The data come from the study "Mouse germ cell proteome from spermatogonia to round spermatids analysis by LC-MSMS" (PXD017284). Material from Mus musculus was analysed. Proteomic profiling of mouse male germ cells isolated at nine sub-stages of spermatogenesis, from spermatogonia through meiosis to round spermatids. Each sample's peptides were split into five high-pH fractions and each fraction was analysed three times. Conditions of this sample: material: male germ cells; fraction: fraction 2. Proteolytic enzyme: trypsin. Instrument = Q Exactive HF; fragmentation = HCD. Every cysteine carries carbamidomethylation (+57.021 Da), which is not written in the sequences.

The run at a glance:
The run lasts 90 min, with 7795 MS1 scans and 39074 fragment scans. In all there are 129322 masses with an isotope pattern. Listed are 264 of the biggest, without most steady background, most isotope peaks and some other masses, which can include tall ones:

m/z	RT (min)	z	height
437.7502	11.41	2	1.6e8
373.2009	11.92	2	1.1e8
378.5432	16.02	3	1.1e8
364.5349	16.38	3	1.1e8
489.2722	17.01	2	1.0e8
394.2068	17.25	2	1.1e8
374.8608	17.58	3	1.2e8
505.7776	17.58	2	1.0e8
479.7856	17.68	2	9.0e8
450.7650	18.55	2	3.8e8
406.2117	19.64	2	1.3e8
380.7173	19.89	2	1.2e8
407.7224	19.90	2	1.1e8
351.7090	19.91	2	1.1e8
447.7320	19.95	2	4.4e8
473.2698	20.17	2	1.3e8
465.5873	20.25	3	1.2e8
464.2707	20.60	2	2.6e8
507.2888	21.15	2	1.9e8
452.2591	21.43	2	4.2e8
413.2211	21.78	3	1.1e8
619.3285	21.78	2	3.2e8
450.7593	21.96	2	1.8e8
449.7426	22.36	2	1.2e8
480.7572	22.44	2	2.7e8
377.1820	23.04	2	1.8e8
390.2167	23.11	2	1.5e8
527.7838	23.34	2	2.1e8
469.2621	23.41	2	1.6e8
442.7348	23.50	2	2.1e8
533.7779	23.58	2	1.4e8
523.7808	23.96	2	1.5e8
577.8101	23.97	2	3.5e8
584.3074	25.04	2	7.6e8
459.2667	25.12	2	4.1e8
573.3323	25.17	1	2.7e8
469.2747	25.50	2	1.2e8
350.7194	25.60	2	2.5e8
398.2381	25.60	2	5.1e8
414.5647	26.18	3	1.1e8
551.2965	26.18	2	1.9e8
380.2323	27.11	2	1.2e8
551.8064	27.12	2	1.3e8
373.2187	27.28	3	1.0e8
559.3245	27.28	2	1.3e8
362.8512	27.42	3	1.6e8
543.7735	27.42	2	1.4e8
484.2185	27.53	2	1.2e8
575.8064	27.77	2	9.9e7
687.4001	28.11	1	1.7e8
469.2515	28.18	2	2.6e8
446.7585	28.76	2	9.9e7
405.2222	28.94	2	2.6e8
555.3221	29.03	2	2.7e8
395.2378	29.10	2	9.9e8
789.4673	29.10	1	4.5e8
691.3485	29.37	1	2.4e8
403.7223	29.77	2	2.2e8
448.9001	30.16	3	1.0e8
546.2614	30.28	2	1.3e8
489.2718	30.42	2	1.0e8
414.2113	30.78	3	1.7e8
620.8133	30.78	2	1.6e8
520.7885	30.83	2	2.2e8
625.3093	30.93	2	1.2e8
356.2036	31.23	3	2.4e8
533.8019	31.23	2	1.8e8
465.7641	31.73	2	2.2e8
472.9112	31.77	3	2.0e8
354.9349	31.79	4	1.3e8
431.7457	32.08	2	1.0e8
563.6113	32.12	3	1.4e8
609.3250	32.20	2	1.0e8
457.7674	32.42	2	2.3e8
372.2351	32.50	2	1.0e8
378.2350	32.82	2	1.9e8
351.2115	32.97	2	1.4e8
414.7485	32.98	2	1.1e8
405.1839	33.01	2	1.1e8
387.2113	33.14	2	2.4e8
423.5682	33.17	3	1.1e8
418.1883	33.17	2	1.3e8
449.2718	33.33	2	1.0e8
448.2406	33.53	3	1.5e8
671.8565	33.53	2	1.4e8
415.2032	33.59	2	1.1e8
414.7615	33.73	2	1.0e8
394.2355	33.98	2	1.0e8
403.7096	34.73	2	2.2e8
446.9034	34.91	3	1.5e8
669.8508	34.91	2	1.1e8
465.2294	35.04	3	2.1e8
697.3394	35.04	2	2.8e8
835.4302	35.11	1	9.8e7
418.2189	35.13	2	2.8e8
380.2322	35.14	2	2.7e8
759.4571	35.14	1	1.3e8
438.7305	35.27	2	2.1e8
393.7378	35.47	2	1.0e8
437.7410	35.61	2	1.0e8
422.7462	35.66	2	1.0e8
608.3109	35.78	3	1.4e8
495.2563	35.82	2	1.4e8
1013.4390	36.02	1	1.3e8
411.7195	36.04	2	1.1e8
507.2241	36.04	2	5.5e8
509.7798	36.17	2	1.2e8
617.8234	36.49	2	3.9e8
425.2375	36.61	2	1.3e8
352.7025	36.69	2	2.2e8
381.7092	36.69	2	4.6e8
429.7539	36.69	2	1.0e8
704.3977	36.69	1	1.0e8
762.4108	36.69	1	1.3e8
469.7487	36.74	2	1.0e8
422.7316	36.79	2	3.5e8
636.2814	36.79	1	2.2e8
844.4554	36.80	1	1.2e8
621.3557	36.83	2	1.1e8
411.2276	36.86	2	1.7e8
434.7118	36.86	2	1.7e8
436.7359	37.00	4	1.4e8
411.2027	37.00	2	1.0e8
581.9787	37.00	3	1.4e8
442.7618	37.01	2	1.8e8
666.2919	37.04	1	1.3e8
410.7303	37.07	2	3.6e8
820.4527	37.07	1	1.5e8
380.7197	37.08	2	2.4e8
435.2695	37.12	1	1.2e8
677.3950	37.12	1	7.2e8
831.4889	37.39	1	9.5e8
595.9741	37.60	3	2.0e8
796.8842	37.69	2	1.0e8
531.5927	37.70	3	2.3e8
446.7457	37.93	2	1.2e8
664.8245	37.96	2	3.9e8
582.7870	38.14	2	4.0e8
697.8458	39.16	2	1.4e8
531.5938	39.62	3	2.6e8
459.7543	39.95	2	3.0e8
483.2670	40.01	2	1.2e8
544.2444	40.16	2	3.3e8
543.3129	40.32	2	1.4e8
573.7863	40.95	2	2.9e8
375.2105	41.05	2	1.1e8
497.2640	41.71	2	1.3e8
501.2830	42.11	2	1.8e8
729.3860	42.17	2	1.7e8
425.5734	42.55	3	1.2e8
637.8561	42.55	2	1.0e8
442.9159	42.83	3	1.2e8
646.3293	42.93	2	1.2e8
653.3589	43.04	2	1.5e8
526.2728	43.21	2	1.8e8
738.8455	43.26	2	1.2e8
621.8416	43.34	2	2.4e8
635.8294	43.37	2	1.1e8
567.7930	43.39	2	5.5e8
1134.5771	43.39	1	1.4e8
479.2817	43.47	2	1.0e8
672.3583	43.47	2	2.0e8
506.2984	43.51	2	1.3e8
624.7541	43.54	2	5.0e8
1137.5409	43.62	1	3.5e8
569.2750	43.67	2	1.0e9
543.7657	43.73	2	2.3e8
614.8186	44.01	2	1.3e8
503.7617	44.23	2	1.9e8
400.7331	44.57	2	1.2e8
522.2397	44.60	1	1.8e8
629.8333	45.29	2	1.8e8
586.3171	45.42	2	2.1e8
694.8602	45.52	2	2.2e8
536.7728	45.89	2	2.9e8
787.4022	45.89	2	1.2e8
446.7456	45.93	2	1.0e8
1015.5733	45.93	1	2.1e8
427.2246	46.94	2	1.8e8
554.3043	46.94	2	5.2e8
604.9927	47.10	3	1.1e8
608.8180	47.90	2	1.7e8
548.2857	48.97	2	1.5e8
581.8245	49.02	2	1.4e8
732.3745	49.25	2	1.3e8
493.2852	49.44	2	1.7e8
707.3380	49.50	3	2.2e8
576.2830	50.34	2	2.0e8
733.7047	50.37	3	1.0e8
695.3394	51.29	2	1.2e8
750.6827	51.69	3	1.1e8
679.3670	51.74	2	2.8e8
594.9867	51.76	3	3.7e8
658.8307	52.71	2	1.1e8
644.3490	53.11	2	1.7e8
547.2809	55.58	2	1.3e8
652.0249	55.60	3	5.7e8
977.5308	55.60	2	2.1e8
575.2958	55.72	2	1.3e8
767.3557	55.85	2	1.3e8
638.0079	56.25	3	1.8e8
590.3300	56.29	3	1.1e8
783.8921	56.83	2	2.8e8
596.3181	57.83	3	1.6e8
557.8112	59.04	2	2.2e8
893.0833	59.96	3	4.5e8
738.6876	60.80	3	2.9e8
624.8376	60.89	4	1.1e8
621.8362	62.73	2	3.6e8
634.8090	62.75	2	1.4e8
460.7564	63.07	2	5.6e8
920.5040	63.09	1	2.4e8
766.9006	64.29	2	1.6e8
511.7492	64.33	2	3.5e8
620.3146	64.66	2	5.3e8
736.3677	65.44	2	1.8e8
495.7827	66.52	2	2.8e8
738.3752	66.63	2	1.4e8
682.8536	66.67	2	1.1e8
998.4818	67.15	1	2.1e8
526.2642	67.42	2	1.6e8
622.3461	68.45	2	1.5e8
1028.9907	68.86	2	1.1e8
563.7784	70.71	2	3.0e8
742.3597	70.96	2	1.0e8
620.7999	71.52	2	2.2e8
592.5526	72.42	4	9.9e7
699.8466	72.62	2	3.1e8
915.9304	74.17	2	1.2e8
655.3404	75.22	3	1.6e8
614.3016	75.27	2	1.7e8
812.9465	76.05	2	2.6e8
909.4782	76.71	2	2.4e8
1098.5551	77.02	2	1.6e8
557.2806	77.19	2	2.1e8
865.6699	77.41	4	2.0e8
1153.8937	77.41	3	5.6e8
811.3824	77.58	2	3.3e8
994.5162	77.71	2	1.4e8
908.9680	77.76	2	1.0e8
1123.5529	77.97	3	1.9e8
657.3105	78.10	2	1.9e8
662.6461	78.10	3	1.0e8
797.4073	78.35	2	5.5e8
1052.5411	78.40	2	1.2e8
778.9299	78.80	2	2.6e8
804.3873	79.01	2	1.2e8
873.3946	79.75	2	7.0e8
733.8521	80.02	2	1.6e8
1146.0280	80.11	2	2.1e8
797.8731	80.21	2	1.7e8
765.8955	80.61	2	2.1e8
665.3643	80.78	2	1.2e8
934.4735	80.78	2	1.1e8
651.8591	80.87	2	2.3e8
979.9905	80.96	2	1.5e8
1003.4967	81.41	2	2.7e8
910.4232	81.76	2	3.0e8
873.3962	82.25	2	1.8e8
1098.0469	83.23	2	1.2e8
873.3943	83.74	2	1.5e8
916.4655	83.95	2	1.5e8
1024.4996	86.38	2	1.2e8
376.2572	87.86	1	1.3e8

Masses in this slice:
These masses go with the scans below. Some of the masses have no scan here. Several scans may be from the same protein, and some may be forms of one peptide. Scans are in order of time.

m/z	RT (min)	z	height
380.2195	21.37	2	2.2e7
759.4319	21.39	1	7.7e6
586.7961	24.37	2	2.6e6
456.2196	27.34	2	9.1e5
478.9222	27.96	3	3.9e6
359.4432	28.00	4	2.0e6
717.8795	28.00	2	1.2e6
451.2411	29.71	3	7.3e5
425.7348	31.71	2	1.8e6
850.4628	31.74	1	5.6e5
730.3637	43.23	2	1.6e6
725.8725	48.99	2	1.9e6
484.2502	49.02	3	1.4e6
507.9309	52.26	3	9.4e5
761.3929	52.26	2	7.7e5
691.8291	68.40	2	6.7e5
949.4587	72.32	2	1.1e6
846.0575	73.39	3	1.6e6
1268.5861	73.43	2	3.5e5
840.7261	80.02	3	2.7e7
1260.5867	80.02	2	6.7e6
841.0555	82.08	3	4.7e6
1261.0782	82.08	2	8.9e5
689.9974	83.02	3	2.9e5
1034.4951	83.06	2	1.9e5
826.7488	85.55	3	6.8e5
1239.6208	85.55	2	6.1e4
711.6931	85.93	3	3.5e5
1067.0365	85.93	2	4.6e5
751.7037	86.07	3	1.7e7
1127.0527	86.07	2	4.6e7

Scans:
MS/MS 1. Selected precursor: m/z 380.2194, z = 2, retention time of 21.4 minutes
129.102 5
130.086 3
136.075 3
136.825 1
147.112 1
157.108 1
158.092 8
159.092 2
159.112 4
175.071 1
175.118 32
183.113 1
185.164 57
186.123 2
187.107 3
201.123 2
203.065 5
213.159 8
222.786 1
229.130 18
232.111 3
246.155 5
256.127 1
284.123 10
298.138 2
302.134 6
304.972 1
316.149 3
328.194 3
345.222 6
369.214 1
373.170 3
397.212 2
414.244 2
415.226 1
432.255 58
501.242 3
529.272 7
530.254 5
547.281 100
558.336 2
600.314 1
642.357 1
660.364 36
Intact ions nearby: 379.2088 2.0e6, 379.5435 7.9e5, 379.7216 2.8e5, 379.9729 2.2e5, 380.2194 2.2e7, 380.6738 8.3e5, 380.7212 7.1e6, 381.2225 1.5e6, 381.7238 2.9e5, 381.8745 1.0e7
Peaks accounted for:
175.118  y1 +R
246.155  y2 +A
345.222  y3 +V
432.255  y4 +S
547.281  y5 +D
660.364  y6 +L
213.159  b2 +VL
157.108  y1-H2O
158.092  y1-NH3
229.130  y2-NH3
328.194  y3-NH3
414.244  y4-H2O
529.272  y5-H2O
530.254  y5-NH3
642.357  y6-H2O
185.164  a2
159.112  SV-CO internal
175.071  DS-CO internal
187.107  SV internal
203.065  DS internal
284.123  DSV-H2O internal
298.138  LDS-H2O internal
302.134  DSV internal
316.149  LDS internal
373.170  DSVA internal
Shortlist:
- VLDSVAR (confident, 99%)

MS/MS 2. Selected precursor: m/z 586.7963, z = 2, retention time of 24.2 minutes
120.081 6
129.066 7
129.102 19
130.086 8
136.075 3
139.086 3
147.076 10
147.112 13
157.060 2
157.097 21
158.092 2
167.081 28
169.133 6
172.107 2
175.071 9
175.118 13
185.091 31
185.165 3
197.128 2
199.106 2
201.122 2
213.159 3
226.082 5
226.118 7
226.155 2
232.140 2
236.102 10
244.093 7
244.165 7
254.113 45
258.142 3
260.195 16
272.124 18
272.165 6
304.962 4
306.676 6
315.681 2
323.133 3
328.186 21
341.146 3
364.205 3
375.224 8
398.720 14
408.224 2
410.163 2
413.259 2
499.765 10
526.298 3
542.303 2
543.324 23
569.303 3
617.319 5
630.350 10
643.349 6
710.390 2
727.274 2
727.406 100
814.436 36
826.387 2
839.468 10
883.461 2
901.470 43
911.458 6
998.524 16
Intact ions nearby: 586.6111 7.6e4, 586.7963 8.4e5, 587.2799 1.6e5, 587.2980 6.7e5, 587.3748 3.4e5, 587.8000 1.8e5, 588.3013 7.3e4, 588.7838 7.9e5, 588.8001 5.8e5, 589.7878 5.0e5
Peaks accounted for:
175.118  y1 +R
232.140  y2 +G
543.324  y5 +PTL
630.350  y6 +S
315.681  y6^2+
727.406  y7 +P
364.205  y7^2+
814.436  y8 +S
901.470  y9 +S
998.524  y10 +P
499.765  y10^2+
175.071  b2 +SS
272.124  b3 +P
158.092  y1-NH3
526.298  y5-NH3
306.676  y6-H2O^2+
398.720  y8-H2O^2+
883.461  y9-H2O
157.060  b2-H2O
254.113  b3-H2O
341.146  b4-H2O
147.076  a2
157.097  SP-CO internal
167.081  SP-H2O internal
185.091  SP internal
199.106  PT internal
Shortlist:
- SSPSSPSPTLGR (confident, 99%)

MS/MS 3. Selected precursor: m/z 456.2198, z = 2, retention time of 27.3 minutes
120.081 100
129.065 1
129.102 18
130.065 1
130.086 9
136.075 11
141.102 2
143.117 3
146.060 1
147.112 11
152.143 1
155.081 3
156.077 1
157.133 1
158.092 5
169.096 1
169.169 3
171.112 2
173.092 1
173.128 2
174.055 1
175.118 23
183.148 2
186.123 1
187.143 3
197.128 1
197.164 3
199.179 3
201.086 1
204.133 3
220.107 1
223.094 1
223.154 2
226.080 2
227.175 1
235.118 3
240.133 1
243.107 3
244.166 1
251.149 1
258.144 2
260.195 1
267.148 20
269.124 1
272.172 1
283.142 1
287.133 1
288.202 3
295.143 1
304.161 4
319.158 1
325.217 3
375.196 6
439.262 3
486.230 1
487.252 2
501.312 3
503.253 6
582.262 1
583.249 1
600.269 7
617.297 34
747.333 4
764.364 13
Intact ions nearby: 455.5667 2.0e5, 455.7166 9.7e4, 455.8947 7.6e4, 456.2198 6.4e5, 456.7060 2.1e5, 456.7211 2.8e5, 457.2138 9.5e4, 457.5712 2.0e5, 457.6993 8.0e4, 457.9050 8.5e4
Peaks accounted for:
175.118  y1 +R
304.161  y2 +E
375.196  y3 +A
503.253  y4 +Q
617.297  y5 +N
764.364  y6 +F
295.143  b2 +FF
158.092  y1-NH3
287.133  y2-NH3
486.230  y4-NH3
600.269  y5-NH3
747.333  y6-NH3
267.148  a2
173.092  AE-CO internal
201.086  AE internal
243.107  NQ internal
120.081  immonium F
Shortlist:
- FFNQAER (confident, 99%)

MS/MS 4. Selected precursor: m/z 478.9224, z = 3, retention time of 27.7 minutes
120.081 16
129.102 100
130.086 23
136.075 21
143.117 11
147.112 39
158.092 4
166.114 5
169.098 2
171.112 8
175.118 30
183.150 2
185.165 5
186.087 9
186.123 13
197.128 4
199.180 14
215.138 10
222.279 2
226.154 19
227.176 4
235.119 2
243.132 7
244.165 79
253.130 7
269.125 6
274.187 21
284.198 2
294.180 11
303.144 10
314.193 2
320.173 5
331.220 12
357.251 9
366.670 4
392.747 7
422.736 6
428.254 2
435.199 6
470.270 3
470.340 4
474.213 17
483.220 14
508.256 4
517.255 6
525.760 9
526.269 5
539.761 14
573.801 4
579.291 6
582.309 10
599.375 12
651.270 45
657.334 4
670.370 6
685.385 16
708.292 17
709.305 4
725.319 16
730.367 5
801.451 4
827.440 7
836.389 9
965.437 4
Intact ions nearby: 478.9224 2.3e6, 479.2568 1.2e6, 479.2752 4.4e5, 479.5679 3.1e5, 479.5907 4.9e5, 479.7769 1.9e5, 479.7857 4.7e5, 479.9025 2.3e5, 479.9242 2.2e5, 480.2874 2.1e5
Peaks accounted for:
147.112  y1 +K
244.165  y2 +P
357.251  y3 +L
470.340  y4 +L
599.375  y5 +E
392.747  y7^2+ +GK
320.173  b2 +YR
435.199  b3 +D
651.270  b5 +TD
708.292  b6 +G
836.389  b7 +K
965.437  b8 +E
483.220  b8^2+
539.761  b9^2+ +L
129.102  y1-H2O
130.086  y1-NH3
226.154  y2-H2O
303.144  b2-NH3
474.213  b8-H2O^2+
186.123  GK internal
199.180  LL-CO internal
215.138  EL-CO internal
227.176  LL internal
243.132  EL internal
136.075  immonium Y
Shortlist:
- YRDTDGKELLPK (confident, 99%)

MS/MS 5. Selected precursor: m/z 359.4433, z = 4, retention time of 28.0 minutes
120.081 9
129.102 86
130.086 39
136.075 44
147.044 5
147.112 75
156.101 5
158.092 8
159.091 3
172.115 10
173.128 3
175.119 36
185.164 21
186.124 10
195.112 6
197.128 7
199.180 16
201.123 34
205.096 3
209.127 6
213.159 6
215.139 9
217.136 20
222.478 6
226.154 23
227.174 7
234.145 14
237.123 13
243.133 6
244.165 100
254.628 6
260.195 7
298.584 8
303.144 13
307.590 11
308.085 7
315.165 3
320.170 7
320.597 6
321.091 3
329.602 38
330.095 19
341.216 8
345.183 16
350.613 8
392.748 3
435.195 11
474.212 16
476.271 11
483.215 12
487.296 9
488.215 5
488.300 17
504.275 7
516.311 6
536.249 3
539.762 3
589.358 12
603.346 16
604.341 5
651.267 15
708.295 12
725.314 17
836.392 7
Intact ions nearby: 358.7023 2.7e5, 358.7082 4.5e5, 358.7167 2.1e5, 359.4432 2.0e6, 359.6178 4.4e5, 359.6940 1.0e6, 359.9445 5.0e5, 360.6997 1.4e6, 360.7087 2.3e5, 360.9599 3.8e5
Same neutral mass as scan 4, in a different charge state and at about the same time. Shared peaks include that scan's b5, b6, b7, b8^2+, b9^2+, y1, y2 and y7^2+.
Peaks accounted for:
147.112  y1 +K
244.165  y2 +P
392.748  y7^2+
320.170  b2 +YR
435.195  b3 +D
536.249  b4 +T
651.267  b5 +D
708.295  b6 +G
836.392  b7 +K
483.215  b8^2+ +E
539.762  b9^2+ +L
129.102  y1-H2O
130.086  y1-NH3
226.154  y2-H2O
303.144  b2-NH3
474.212  b8-H2O^2+
315.165  GKE internal
136.075  immonium Y
Shortlist:
- YRDTDGKELLPK (confident, 99%)

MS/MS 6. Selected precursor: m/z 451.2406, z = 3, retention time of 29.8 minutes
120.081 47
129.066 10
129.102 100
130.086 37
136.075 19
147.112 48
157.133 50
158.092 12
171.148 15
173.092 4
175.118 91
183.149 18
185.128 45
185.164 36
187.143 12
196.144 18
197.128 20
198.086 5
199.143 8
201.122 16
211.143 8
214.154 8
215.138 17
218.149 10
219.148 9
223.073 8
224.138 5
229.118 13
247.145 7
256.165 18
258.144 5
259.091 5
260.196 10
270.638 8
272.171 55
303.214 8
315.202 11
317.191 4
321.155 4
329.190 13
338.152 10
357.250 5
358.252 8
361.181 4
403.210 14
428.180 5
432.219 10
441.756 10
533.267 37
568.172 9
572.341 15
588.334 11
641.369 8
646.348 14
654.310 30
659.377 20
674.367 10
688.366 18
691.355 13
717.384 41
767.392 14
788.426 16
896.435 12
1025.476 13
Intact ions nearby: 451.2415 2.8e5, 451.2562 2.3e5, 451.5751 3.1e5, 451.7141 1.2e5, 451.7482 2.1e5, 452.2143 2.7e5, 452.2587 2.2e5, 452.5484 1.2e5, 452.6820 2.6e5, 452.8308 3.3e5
Peaks accounted for:
175.118  y1 +R
272.171  y2 +P
403.210  y3 +M
270.638  y4^2+ +H
654.310  y6 +GG
767.392  y7 +L
896.435  y8 +E
1025.476  y9 +E
158.092  y1-NH3
211.143  b2-NH3
Shortlist:
- KVVEELGGHMPR (confident, 99%)
Likely interfering peptide: LAALTAADR [z=2] - b2 185.128, b3 256.165, y3 361.181, y4 432.219, y5 533.267, y6 646.348, y7 717.384, y8 788.426

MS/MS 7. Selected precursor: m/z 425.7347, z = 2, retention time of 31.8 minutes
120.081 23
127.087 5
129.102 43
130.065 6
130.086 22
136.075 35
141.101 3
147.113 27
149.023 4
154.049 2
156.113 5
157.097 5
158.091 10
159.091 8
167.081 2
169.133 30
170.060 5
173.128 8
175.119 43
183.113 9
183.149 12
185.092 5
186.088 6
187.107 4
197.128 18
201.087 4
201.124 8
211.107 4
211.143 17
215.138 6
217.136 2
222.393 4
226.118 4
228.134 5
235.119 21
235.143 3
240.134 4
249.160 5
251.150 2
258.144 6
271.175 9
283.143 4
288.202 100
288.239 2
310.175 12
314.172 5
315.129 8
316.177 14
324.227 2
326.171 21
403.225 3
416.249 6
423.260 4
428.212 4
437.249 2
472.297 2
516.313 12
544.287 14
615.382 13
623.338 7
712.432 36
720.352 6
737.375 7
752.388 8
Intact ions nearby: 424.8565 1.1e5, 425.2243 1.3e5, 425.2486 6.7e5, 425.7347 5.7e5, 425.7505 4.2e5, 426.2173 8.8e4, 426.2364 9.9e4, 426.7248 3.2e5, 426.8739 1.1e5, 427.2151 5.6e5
Peaks accounted for:
147.113  y1 +K
310.175  y2 +Y
423.260  y3 +L
623.338  y5 +AE
737.375  y6 +N
228.134  b2 +LN
428.212  b4 +AE
129.102  y1-H2O
130.086  y1-NH3
720.352  y6-NH3
211.107  b2-NH3
271.175  a3
136.075  immonium Y
Shortlist:
- LNAELYK (confident, 98%)

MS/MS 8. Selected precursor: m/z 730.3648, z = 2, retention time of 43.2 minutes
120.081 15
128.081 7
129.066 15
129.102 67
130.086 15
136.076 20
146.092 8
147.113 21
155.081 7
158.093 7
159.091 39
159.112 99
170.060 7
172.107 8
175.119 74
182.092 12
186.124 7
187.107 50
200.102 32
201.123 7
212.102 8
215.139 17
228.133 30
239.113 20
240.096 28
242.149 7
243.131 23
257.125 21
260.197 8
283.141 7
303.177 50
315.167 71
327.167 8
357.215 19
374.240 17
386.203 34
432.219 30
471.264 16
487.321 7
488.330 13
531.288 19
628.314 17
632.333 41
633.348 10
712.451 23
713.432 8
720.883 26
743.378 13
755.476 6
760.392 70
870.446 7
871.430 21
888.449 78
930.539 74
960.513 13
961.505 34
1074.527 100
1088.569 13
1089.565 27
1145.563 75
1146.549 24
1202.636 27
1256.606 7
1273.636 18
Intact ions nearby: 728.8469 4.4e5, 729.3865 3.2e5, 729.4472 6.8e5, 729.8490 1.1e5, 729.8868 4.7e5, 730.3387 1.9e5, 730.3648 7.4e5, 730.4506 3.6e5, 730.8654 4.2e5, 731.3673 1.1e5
Peaks accounted for:
175.119  y1 +R
303.177  y2 +Q
432.219  y3 +E
531.288  y4 +V
632.333  y5 +T
760.392  y6 +Q
888.449  y7 +Q
1074.527  y8 +W
1145.563  y9 +A
1273.636  y10 +Q
187.107  b2 +SV
315.167  b3 +Q
386.203  b4 +A
158.093  y1-NH3
870.446  y7-H2O
871.430  y7-NH3
1256.606  y10-NH3
628.314  y10-H2O^2+
159.112  a2
172.107  QA-CO internal
200.102  QA internal
201.123  TV internal
228.133  VQ internal
257.125  QQ internal
159.091  immonium W
Shortlist:
- SVQAWQQTVEQR (confident, 99%)

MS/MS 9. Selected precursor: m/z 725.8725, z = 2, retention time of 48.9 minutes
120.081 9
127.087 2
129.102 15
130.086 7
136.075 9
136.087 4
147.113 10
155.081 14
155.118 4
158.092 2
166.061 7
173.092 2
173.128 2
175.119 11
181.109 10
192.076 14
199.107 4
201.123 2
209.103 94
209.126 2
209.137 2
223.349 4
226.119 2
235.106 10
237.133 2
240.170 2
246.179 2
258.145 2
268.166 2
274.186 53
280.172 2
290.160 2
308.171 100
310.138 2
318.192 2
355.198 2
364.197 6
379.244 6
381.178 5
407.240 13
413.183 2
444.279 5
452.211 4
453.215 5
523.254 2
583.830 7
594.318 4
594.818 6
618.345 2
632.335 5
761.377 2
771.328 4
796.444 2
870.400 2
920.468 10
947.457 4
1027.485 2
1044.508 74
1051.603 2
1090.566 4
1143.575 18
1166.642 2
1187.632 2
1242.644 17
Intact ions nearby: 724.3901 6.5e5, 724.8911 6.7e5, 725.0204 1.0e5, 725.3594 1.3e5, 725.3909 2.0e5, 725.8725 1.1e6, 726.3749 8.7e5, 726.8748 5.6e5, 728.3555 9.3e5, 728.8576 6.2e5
Peaks accounted for:
175.119  y1 +R
274.186  y2 +V
632.335  y6
761.377  y7 +E
947.457  y8 +W
1044.508  y9 +P
1143.575  y10 +V
1242.644  y11 +V
209.103  b2 +AH
308.171  b3 +V
407.240  b4 +V
920.468  b8
158.092  y1-NH3
1027.485  y9-NH3
290.160  b3-H2O
181.109  a2
280.172  a3
379.244  a4
155.081  TA-H2O internal
173.092  TA internal
209.137  HV-CO internal
237.133  HV internal
413.183  PWE internal
Shortlist:
- AHVVPWETAADVR (confident, 99%)

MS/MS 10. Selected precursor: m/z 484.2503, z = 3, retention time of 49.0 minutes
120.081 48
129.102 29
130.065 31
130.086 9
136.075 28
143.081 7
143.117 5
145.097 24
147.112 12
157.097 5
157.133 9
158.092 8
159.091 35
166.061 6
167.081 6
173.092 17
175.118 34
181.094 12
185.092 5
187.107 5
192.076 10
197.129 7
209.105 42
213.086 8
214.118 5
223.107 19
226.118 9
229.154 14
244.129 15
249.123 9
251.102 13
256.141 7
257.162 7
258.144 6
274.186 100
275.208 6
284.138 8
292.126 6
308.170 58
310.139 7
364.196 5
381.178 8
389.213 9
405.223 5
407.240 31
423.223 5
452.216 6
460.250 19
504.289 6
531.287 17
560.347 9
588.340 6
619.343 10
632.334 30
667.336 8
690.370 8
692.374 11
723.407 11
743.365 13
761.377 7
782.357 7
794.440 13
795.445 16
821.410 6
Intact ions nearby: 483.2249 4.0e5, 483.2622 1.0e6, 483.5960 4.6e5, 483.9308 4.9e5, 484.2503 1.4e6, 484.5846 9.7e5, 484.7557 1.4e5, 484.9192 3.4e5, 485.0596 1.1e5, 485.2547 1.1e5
Same neutral mass as scan 9, in a different charge state and at about the same time. Recurring here: scan 9's b2, b3, b4, y1, y2, y6 and y7.
Peaks accounted for:
175.118  y1 +R
274.186  y2 +V
389.213  y3 +D
460.250  y4 +A
531.287  y5 +A
632.334  y6 +T
761.377  y7 +E
209.105  b2 +AH
308.170  b3 +V
407.240  b4 +V
504.289  b5 +P
690.370  b6 +W
158.092  y1-NH3
257.162  y2-NH3
743.365  y7-H2O
143.081  AA internal
145.097  TA-CO internal
173.092  TA internal
197.129  VP internal
226.118  TAA-H2O internal
244.129  TAA internal
284.138  PW internal
159.091  immonium W
Shortlist:
- AHVVPWETAADVR (confident, 99%)

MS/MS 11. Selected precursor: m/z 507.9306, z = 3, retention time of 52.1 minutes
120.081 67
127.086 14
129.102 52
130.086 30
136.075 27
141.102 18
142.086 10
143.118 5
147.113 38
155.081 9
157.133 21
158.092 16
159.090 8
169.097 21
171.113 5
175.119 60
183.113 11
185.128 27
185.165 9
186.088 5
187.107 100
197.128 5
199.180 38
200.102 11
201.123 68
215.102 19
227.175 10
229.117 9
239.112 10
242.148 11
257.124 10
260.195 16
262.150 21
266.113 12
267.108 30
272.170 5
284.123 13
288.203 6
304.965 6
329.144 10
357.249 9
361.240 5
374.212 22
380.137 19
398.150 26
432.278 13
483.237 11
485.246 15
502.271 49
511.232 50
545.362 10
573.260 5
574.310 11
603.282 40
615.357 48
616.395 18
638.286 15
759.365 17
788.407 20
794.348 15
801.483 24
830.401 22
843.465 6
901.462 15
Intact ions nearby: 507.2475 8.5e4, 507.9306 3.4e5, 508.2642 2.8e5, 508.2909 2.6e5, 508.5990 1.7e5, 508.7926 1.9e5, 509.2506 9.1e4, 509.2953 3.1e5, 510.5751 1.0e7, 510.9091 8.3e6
Peaks accounted for:
175.119  y1 +R
374.212  y3 +AQ
502.271  y4 +Q
615.357  y5 +I
843.465  y7 +N[Deamidated]L
267.108  b2 +HE
398.150  b3 +M
511.232  b4 +L
794.348  b7 +PAN[Deamidated]
158.092  y1-NH3
485.246  y4-NH3
380.137  b3-H2O
239.112  a2
483.237  a4
284.123  PAN[Deamidated] internal
Shortlist:
- HEMLPAN[Deamidated]LIQAQR (confident, 99%)

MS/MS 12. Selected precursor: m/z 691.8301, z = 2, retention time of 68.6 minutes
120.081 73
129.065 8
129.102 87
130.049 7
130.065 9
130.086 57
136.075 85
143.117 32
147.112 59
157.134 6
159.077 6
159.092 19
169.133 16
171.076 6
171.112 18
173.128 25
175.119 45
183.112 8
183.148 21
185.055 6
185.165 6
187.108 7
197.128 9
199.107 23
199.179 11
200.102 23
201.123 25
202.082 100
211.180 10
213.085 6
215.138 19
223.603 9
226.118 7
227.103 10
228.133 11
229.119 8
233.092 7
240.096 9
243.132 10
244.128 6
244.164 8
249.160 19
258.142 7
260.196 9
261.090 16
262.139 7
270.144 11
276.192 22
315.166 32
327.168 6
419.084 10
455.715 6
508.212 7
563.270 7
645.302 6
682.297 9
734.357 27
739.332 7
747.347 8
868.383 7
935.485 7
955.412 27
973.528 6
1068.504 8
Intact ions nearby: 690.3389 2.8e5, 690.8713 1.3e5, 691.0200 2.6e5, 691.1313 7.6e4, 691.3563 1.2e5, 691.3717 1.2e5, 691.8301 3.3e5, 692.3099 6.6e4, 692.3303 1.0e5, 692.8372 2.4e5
Peaks accounted for:
147.112  y1 +K
682.297  y5
868.383  y6 +W
955.412  y7 +S
1068.504  y8 +L
202.082  b2 +SN
315.166  b3 +L
129.102  y1-H2O
130.086  y1-NH3
258.142  y2-H2O
185.055  b2-NH3
136.075  immonium Y
159.092  immonium W
Shortlist:
- SNLLSWYDQEK (probable, 90%)

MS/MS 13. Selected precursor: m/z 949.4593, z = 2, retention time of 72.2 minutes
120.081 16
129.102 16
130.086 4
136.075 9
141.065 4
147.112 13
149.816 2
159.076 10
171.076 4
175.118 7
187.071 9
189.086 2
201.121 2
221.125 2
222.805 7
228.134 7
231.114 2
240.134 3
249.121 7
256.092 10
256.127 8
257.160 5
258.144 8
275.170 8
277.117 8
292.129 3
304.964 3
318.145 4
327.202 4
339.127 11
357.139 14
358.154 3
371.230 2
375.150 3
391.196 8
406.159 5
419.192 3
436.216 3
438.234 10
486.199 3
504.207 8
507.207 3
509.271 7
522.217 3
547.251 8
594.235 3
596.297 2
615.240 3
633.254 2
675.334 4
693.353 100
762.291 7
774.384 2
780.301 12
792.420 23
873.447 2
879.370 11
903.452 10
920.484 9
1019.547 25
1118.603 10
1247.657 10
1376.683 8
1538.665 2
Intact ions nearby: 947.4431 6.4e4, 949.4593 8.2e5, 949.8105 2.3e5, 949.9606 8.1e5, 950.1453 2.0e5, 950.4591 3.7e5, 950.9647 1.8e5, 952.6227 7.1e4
Peaks accounted for:
147.112  y1 +K
275.170  y2 +Q
438.234  y3 +Y
509.271  y4 +A
596.297  y5 +S
693.353  y6 +P
792.420  y7 +V
920.484  y8 +Q
1019.547  y9 +V
1118.603  y10 +V
1247.657  y11 +E
1376.683  y12 +E
187.071  b2 +N[Deamidated]A
375.150  b4 +ST
522.217  b5 +F
780.301  b7 +EE
879.370  b8 +V
129.102  y1-H2O
130.086  y1-NH3
257.160  y2-H2O
258.144  y2-NH3
675.334  y6-H2O
903.452  y8-NH3
256.092  b3-H2O
357.139  b4-H2O
504.207  b5-H2O
633.254  b6-H2O
762.291  b7-H2O
159.076  a2
171.076  ST-H2O internal
189.086  ST internal
221.125  TF-CO internal
228.134  VQ internal
231.114  TF-H2O internal
249.121  TF internal
256.127  PSA internal
277.117  FE internal
292.129  YQ internal
327.202  VVQ internal
406.159  FEE internal
419.192  PSAY internal
507.207  TFEE internal
547.251  PSAYQ internal
120.081  immonium F
136.075  immonium Y
Shortlist:
- N[Deamidated]ASTFEEVVQVPSAYQK (confident, 99%)

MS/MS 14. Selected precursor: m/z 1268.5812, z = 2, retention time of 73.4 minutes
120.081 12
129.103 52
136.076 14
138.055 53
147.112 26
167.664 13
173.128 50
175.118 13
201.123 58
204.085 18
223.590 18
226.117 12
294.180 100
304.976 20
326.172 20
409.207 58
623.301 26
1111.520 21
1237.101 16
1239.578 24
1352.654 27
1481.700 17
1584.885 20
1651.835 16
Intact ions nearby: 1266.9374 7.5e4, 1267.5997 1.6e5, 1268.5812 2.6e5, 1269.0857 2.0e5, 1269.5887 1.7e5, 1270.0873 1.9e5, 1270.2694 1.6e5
Peaks accounted for:
147.112  y1 +K
294.180  y2 +F
409.207  y3 +D
623.301  y5 +DV
201.123  b2 +TV
1111.520  b11
1239.578  b12 +Q
1352.654  b13 +I
1481.700  b14 +E
129.103  y1-H2O
173.128  a2
120.081  immonium F
Shortlist:
- TVLSANADHMAQIEGLM[Oxidation]DDVDFK (probable, 90%)

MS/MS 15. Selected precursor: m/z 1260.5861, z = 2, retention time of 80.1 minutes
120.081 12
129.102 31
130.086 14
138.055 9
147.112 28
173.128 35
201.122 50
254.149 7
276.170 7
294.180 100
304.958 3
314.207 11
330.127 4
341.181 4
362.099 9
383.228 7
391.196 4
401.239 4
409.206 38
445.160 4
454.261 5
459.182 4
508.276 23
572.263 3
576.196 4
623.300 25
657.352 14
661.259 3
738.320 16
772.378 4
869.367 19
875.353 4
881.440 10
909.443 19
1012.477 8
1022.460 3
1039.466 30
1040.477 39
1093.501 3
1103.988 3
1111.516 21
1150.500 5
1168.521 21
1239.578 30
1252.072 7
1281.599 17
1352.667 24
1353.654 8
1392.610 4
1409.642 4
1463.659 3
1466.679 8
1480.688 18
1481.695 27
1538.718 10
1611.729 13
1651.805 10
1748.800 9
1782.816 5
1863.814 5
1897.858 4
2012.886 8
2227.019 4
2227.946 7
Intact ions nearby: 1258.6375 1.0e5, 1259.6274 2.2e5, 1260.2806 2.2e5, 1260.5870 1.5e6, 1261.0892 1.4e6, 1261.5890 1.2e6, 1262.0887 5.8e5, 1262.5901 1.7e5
Relative to scan 14, the neutral mass is about 15.99 Da lighter. Recurring here: scan 14's b11, b12, b13, b14, y1, y2, y3 and y5.
Peaks accounted for:
147.112  y1 +K
294.180  y2 +F
409.206  y3 +D
508.276  y4 +V
623.300  y5 +D
738.320  y6 +D
869.367  y7 +M
1039.466  y9 +GL
1168.521  y10 +E
1281.599  y11 +I
1409.642  y12 +Q
1480.688  y13 +A
1611.729  y14 +M
1748.800  y15 +H
1863.814  y16 +D
1103.988  y20^2+
201.122  b2 +TV
314.207  b3 +L
401.239  b4 +S
657.352  b7 +ANA
772.378  b8 +D
909.443  b9 +H
1040.477  b10 +M
1111.516  b11 +A
1239.578  b12 +Q
1352.667  b13 +I
1481.695  b14 +E
1538.718  b15 +G
1651.805  b16 +L
1897.858  b18 +MD
2012.886  b19 +D
2227.019  b21 +VD
129.102  y1-H2O
130.086  y1-NH3
276.170  y2-H2O
391.196  y3-H2O
1150.500  y10-H2O
1392.610  y12-NH3
1463.659  y13-NH3
383.228  b4-H2O
454.261  b5-H2O
1022.460  b10-H2O
1093.501  b11-H2O
173.128  a2
881.440  a9
1012.477  a10
1252.072  precursor-NH3^2+
330.127  DDV internal
362.099  MDD internal
120.081  immonium F
Shortlist:
- TVLSANADHMAQIEGLMDDVDFK (confident, 99%)

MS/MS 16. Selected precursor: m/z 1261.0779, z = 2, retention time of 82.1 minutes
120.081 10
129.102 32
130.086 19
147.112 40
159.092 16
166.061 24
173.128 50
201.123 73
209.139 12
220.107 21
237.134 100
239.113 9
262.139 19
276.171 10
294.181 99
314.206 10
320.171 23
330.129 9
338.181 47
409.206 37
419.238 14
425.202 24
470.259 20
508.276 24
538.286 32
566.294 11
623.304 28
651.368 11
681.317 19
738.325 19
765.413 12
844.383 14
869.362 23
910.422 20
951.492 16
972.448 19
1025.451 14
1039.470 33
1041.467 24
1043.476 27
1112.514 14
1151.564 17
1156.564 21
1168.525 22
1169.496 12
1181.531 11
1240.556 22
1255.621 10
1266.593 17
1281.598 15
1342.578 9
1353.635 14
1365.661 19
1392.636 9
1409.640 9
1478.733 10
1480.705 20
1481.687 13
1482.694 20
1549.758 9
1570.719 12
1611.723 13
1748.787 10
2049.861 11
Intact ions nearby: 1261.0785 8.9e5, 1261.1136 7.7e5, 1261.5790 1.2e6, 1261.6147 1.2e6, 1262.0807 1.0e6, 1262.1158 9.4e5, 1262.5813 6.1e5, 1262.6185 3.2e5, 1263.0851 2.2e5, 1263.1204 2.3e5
Against scan 15, the neutral mass is about 0.98 Da heavier. The peaks in common include that scan's y7, y9, y10, y11, y12, y13, y14 and y15. Shifted by that mass: scan 15's b9 to 910.422, b10 to 1041.467, b11 to 1112.514, b12 to 1240.556, b13 to 1353.635.
Peaks accounted for:
147.112  y1 +K
294.181  y2 +F
409.206  y3 +D
508.276  y4 +V
623.304  y5 +D
738.325  y6 +D
869.362  y7 +M
1039.470  y9 +GL
1168.525  y10 +E
1281.598  y11 +I
1409.640  y12 +Q
1480.705  y13 +A
1611.723  y14 +M
1748.787  y15 +H
2049.861  y18 +N[Deamidated]AD
1025.451  y18^2+
201.123  b2 +TV
314.206  b3 +L
910.422  b9
1041.467  b10 +M
1112.514  b11 +A
1240.556  b12 +Q
1353.635  b13 +I
1482.694  b14 +E
129.102  y1-H2O
130.086  y1-NH3
276.171  y2-H2O
1392.636  y12-NH3
173.128  a2
330.129  DDV internal
120.081  immonium F
Shortlist:
- TVLSAN[Deamidated]ADHMAQIEGLMDDVDFK (probable, 90%)

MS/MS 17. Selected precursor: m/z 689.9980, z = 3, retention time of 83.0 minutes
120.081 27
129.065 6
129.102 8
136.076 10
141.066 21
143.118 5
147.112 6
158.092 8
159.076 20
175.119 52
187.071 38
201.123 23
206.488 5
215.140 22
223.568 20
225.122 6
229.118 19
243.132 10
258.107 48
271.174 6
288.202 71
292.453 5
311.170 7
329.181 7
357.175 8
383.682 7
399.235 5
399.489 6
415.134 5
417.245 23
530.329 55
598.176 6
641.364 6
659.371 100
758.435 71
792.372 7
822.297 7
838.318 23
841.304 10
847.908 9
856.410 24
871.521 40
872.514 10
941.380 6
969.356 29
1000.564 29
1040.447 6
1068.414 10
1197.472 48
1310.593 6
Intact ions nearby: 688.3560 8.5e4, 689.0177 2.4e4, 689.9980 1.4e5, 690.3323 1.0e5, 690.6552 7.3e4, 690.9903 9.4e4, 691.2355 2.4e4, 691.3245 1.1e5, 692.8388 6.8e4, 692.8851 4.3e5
Peaks accounted for:
175.119  y1 +R
288.202  y2 +I
417.245  y3 +E
530.329  y4 +L
659.371  y5 +E
758.435  y6 +V
871.521  y7 +L
1000.564  y8 +E
856.410  y14^2+
187.071  b2 +AD
258.107  b3 +A
357.175  b4 +V
838.318  b8
969.356  b9 +M
1068.414  b10 +V
1197.472  b11 +E
158.092  y1-NH3
271.174  y2-NH3
399.235  y3-H2O
641.364  y5-H2O
159.076  a2
329.181  a4
201.123  VE-CO internal
215.140  EL-CO internal
225.122  EL-H2O internal
229.118  VE internal
243.132  EL internal
Shortlist:
- ADAVQDSEMVELVELEIR and a sodium ion in place of a proton (+21.982 Da), position not fixed by the fragments (probable, 90%)

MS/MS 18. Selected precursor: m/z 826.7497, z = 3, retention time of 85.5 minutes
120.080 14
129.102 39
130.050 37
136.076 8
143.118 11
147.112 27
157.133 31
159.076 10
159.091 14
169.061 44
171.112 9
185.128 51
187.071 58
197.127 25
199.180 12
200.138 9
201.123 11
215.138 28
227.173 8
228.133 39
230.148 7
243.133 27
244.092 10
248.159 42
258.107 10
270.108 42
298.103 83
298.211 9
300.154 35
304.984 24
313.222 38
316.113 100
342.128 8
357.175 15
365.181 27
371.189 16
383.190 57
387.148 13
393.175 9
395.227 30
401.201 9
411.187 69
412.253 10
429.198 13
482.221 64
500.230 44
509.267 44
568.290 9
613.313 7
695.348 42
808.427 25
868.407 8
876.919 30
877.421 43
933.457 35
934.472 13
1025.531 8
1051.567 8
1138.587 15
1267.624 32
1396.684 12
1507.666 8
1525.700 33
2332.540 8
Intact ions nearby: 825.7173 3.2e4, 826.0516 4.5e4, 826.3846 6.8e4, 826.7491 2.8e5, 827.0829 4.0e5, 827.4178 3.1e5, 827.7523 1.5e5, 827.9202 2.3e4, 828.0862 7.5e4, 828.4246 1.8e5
Peaks accounted for:
147.112  y1 +K
248.159  y2 +T
395.227  y3 +F
509.267  y4 +N
695.348  y5 +W
808.427  y6 +L
1051.567  y8 +DK
1138.587  y9 +S
1267.624  y10 +E
1396.684  y11 +E
1525.700  y12 +E
876.919  y15^2+ +GGI
933.457  y16^2+ +L
1025.531  y18^2+ +AI
187.071  b2 +EG
316.113  b3 +E
429.198  b4 +I
500.230  b5 +A
613.313  b6 +I
129.102  y1-H2O
230.148  y2-H2O
868.407  y15-NH3^2+
169.061  b2-H2O
298.103  b3-H2O
411.187  b4-H2O
482.221  b5-H2O
159.076  a2
401.201  a4
143.118  LG-CO internal
157.133  IA-CO internal
171.112  LG internal
185.128  IA internal
199.180  IL-CO internal
215.138  EI-CO internal
227.173  IL internal
228.133  LGG internal
243.133  EI internal
298.211  IAI internal
300.154  GEI internal
357.175  GGIE internal
371.189  GEIA internal
120.080  immonium F
159.091  immonium W
877.421  y15^2+ M+1
Shortlist:
- EGEIAILGGIEEESDKLWNFTK (confident, 99%)

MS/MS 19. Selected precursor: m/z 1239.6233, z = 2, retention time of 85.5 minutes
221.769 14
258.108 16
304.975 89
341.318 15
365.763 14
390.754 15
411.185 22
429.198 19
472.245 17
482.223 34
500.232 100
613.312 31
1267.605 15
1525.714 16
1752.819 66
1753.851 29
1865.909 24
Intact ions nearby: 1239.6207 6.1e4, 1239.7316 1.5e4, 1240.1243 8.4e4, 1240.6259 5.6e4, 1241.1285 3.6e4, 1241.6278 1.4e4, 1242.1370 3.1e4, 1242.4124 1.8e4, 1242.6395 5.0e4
Same neutral mass as scan 18, at another charge and at about the same time. Recurring here: scan 18's b4, b5, b6, y10 and y12.
Peaks accounted for:
1267.605  y10
1525.714  y12 +EE
1752.819  y15 +GGI
1865.909  y16 +L
429.198  b4
500.232  b5 +A
613.312  b6 +I
411.185  b4-H2O
482.223  b5-H2O
Shortlist:
- EGEIAILGGIEEESDKLWNFTK (possible, 60%)
- other (possible, 40%)

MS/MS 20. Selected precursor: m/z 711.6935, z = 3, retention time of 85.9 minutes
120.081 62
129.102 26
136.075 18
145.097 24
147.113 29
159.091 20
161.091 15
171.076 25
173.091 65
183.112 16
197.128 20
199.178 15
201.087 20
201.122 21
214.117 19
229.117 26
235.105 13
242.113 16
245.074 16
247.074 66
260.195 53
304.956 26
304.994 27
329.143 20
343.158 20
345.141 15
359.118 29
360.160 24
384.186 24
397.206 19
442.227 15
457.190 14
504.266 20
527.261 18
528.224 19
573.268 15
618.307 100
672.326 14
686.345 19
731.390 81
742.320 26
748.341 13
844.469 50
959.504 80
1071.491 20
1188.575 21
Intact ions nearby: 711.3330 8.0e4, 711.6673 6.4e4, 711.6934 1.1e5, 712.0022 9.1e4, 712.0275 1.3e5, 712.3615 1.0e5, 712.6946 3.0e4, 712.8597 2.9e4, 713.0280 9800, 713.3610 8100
Peaks accounted for:
147.113  y1 +K
260.195  y2 +L
504.266  y4 +DE
618.307  y5 +N
731.390  y6 +I
844.469  y7 +L
959.504  y8 +D
214.117  b3 +GGV
329.143  b4 +D
573.268  b6 +ML
686.345  b7 +L
129.102  y1-H2O
672.326  y12-NH3^2+
343.158  IND internal
345.141  TQD internal
359.118  NDE internal
360.160  DML internal
Shortlist:
- GGVDMLLSTATQDLINDELK (confident, 99%)

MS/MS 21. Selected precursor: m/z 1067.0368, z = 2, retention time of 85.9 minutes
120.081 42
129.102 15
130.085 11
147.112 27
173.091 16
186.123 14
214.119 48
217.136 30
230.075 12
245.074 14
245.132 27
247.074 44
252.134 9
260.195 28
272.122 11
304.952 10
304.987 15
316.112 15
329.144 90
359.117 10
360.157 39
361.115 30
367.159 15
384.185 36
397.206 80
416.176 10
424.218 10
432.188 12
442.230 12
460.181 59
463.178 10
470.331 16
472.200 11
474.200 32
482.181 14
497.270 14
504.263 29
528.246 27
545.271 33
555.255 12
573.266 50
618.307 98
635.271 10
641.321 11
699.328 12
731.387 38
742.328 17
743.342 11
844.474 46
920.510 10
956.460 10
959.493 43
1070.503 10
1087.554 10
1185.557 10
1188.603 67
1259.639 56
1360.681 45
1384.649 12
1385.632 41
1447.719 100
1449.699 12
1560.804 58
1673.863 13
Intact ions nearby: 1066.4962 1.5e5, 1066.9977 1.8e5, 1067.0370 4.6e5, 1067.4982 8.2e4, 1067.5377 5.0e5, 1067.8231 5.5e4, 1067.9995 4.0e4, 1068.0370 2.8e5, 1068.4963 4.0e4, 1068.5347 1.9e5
The same neutral mass as scan 20, in a different charge state and at about the same time. Recurring here: scan 20's b6, y1, y2, y4, y5, y6, y7 and y8.
Peaks accounted for:
147.112  y1 +K
260.195  y2 +L
504.263  y4 +DE
618.307  y5 +N
731.387  y6 +I
844.474  y7 +L
959.493  y8 +D
1087.554  y9 +Q
1188.603  y10 +T
1259.639  y11 +A
1360.681  y12 +T
1447.719  y13 +S
1560.804  y14 +L
1673.863  y15 +L
214.119  b3 +GGV
329.144  b4 +D
460.181  b5 +M
573.266  b6 +L
129.102  y1-H2O
130.085  y1-NH3
555.255  b6-H2O
1384.649  b14-H2O
1385.632  b14-NH3
186.123  a3
432.188  a5
545.271  a6
173.091  TA internal
217.136  ML-CO internal
230.075  ND internal
245.074  DE internal
245.132  ML internal
247.074  DM internal
272.122  GVD internal
359.117  NDE internal
360.157  DML internal
416.176  ATQD internal
472.200  INDE internal
Shortlist:
- GGVDMLLSTATQDLINDELK (confident, 99%)

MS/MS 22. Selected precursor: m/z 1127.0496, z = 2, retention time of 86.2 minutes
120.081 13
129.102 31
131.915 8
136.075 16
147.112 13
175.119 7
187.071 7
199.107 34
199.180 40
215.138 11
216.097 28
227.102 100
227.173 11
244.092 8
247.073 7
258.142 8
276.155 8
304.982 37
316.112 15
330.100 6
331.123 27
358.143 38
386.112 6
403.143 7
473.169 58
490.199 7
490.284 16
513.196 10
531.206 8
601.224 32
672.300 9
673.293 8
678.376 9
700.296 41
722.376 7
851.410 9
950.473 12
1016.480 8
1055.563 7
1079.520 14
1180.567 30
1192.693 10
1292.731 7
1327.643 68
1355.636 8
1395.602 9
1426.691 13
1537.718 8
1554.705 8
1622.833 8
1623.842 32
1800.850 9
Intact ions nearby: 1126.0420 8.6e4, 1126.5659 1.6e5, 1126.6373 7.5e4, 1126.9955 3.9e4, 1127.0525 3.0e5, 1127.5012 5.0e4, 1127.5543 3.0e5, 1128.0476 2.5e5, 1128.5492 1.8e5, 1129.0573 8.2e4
Peaks accounted for:
147.112  y1 +K
276.155  y2 +E
490.284  y4 +TL
722.376  y6 +MT
851.410  y7 +E
950.473  y8 +V
1079.520  y9 +E
1180.567  y10 +T
1327.643  y11 +F
1426.691  y12 +V
1800.850  y15 +MDQ
227.173  b2 +LI
129.102  y1-H2O
258.142  y2-H2O
1537.718  y13-NH3
199.180  a2
358.143  PEM internal
473.169  PEMD internal
601.224  PEMDQ internal
700.296  PEMDQV internal
120.081  immonium F
Shortlist:
- LIPEMDQVFTEVEMTTLEK (confident, 99%)

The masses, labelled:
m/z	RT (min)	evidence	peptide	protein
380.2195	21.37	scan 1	VLDSVAR	Cisd2
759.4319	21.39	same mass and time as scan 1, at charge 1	VLDSVAR	Cisd2
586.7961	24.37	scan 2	SSPSSPSPTLGR	Tmem245
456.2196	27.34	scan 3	FFNQAER	Hyou1
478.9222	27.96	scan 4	YRDTDGKELLPK	Pgd
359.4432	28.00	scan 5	YRDTDGKELLPK	Pgd
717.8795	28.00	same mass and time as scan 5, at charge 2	YRDTDGKELLPK	Pgd
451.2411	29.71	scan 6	KVVEELGGHMPR	Mutyh
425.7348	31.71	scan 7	LNAELYK	Chchd6
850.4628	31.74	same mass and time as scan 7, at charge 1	LNAELYK	Chchd6
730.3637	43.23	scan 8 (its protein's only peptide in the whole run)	SVQAWQQTVEQR	Cep97 (rests on one peptide)
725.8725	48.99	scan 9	AHVVPWETAADVR	Phospho1
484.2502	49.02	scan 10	AHVVPWETAADVR	Phospho1
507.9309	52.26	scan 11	HEMLPAN[Deamidated]LIQAQR	Pgd
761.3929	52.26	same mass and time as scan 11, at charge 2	HEMLPAN[Deamidated]LIQAQR	Pgd
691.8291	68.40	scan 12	SNLLSWYDQEK	Mutyh
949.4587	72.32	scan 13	N[Deamidated]ASTFEEVVQVPSAYQK	Cttn
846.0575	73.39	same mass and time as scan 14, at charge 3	TVLSANADHMAQIEGLM[Oxidation]DDVDFK	Hyou1
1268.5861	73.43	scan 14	TVLSANADHMAQIEGLM[Oxidation]DDVDFK	Hyou1
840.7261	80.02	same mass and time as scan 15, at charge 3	TVLSANADHMAQIEGLMDDVDFK	Hyou1
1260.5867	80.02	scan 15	TVLSANADHMAQIEGLMDDVDFK	Hyou1
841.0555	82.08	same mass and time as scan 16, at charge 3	TVLSAN[Deamidated]ADHMAQIEGLMDDVDFK	Hyou1
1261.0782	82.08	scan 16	TVLSAN[Deamidated]ADHMAQIEGLMDDVDFK	Hyou1
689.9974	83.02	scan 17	ADAVQDSEMVELVELEIR with a sodium ion in place of a proton (+21.982 Da); the site is not settled	Tufm
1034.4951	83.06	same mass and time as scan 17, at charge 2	ADAVQDSEMVELVELEIR plus a sodium ion in place of a proton (+21.982 Da), site not determined	Tufm
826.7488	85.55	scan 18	EGEIAILGGIEEESDKLWNFTK	Crlf3
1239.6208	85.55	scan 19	EGEIAILGGIEEESDKLWNFTK (uncertain)	Crlf3, if the peptide is right
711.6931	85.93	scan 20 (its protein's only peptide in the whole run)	GGVDMLLSTATQDLINDELK	Rad21l1 (rests on one peptide)
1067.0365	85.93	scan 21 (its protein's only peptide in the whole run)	GGVDMLLSTATQDLINDELK	Rad21l1 (rests on one peptide)
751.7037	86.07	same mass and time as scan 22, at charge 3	LIPEMDQVFTEVEMTTLEK	Hyou1
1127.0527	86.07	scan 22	LIPEMDQVFTEVEMTTLEK	Hyou1

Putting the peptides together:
- Scans 3, 14, 15, 16 and 22: 3 peptides of Hypoxia up-regulated protein 1 (Hyou1, Q9JKR6). These scans cover residues 179-185, 318-340 and 841-859 of its 999 residues.
- Scans 4, 5 and 11: 2 peptides of 6-phosphogluconate dehydrogenase, decarboxylating (Pgd, Q9DCD0). These scans cover residues 242-253 and 435-447 of its 483 residues.
- Scans 6 and 12: 2 peptides of Adenine DNA glycosylase (Mutyh, Q99P21). These scans cover residues 69-79 and 163-174 of its 515 residues.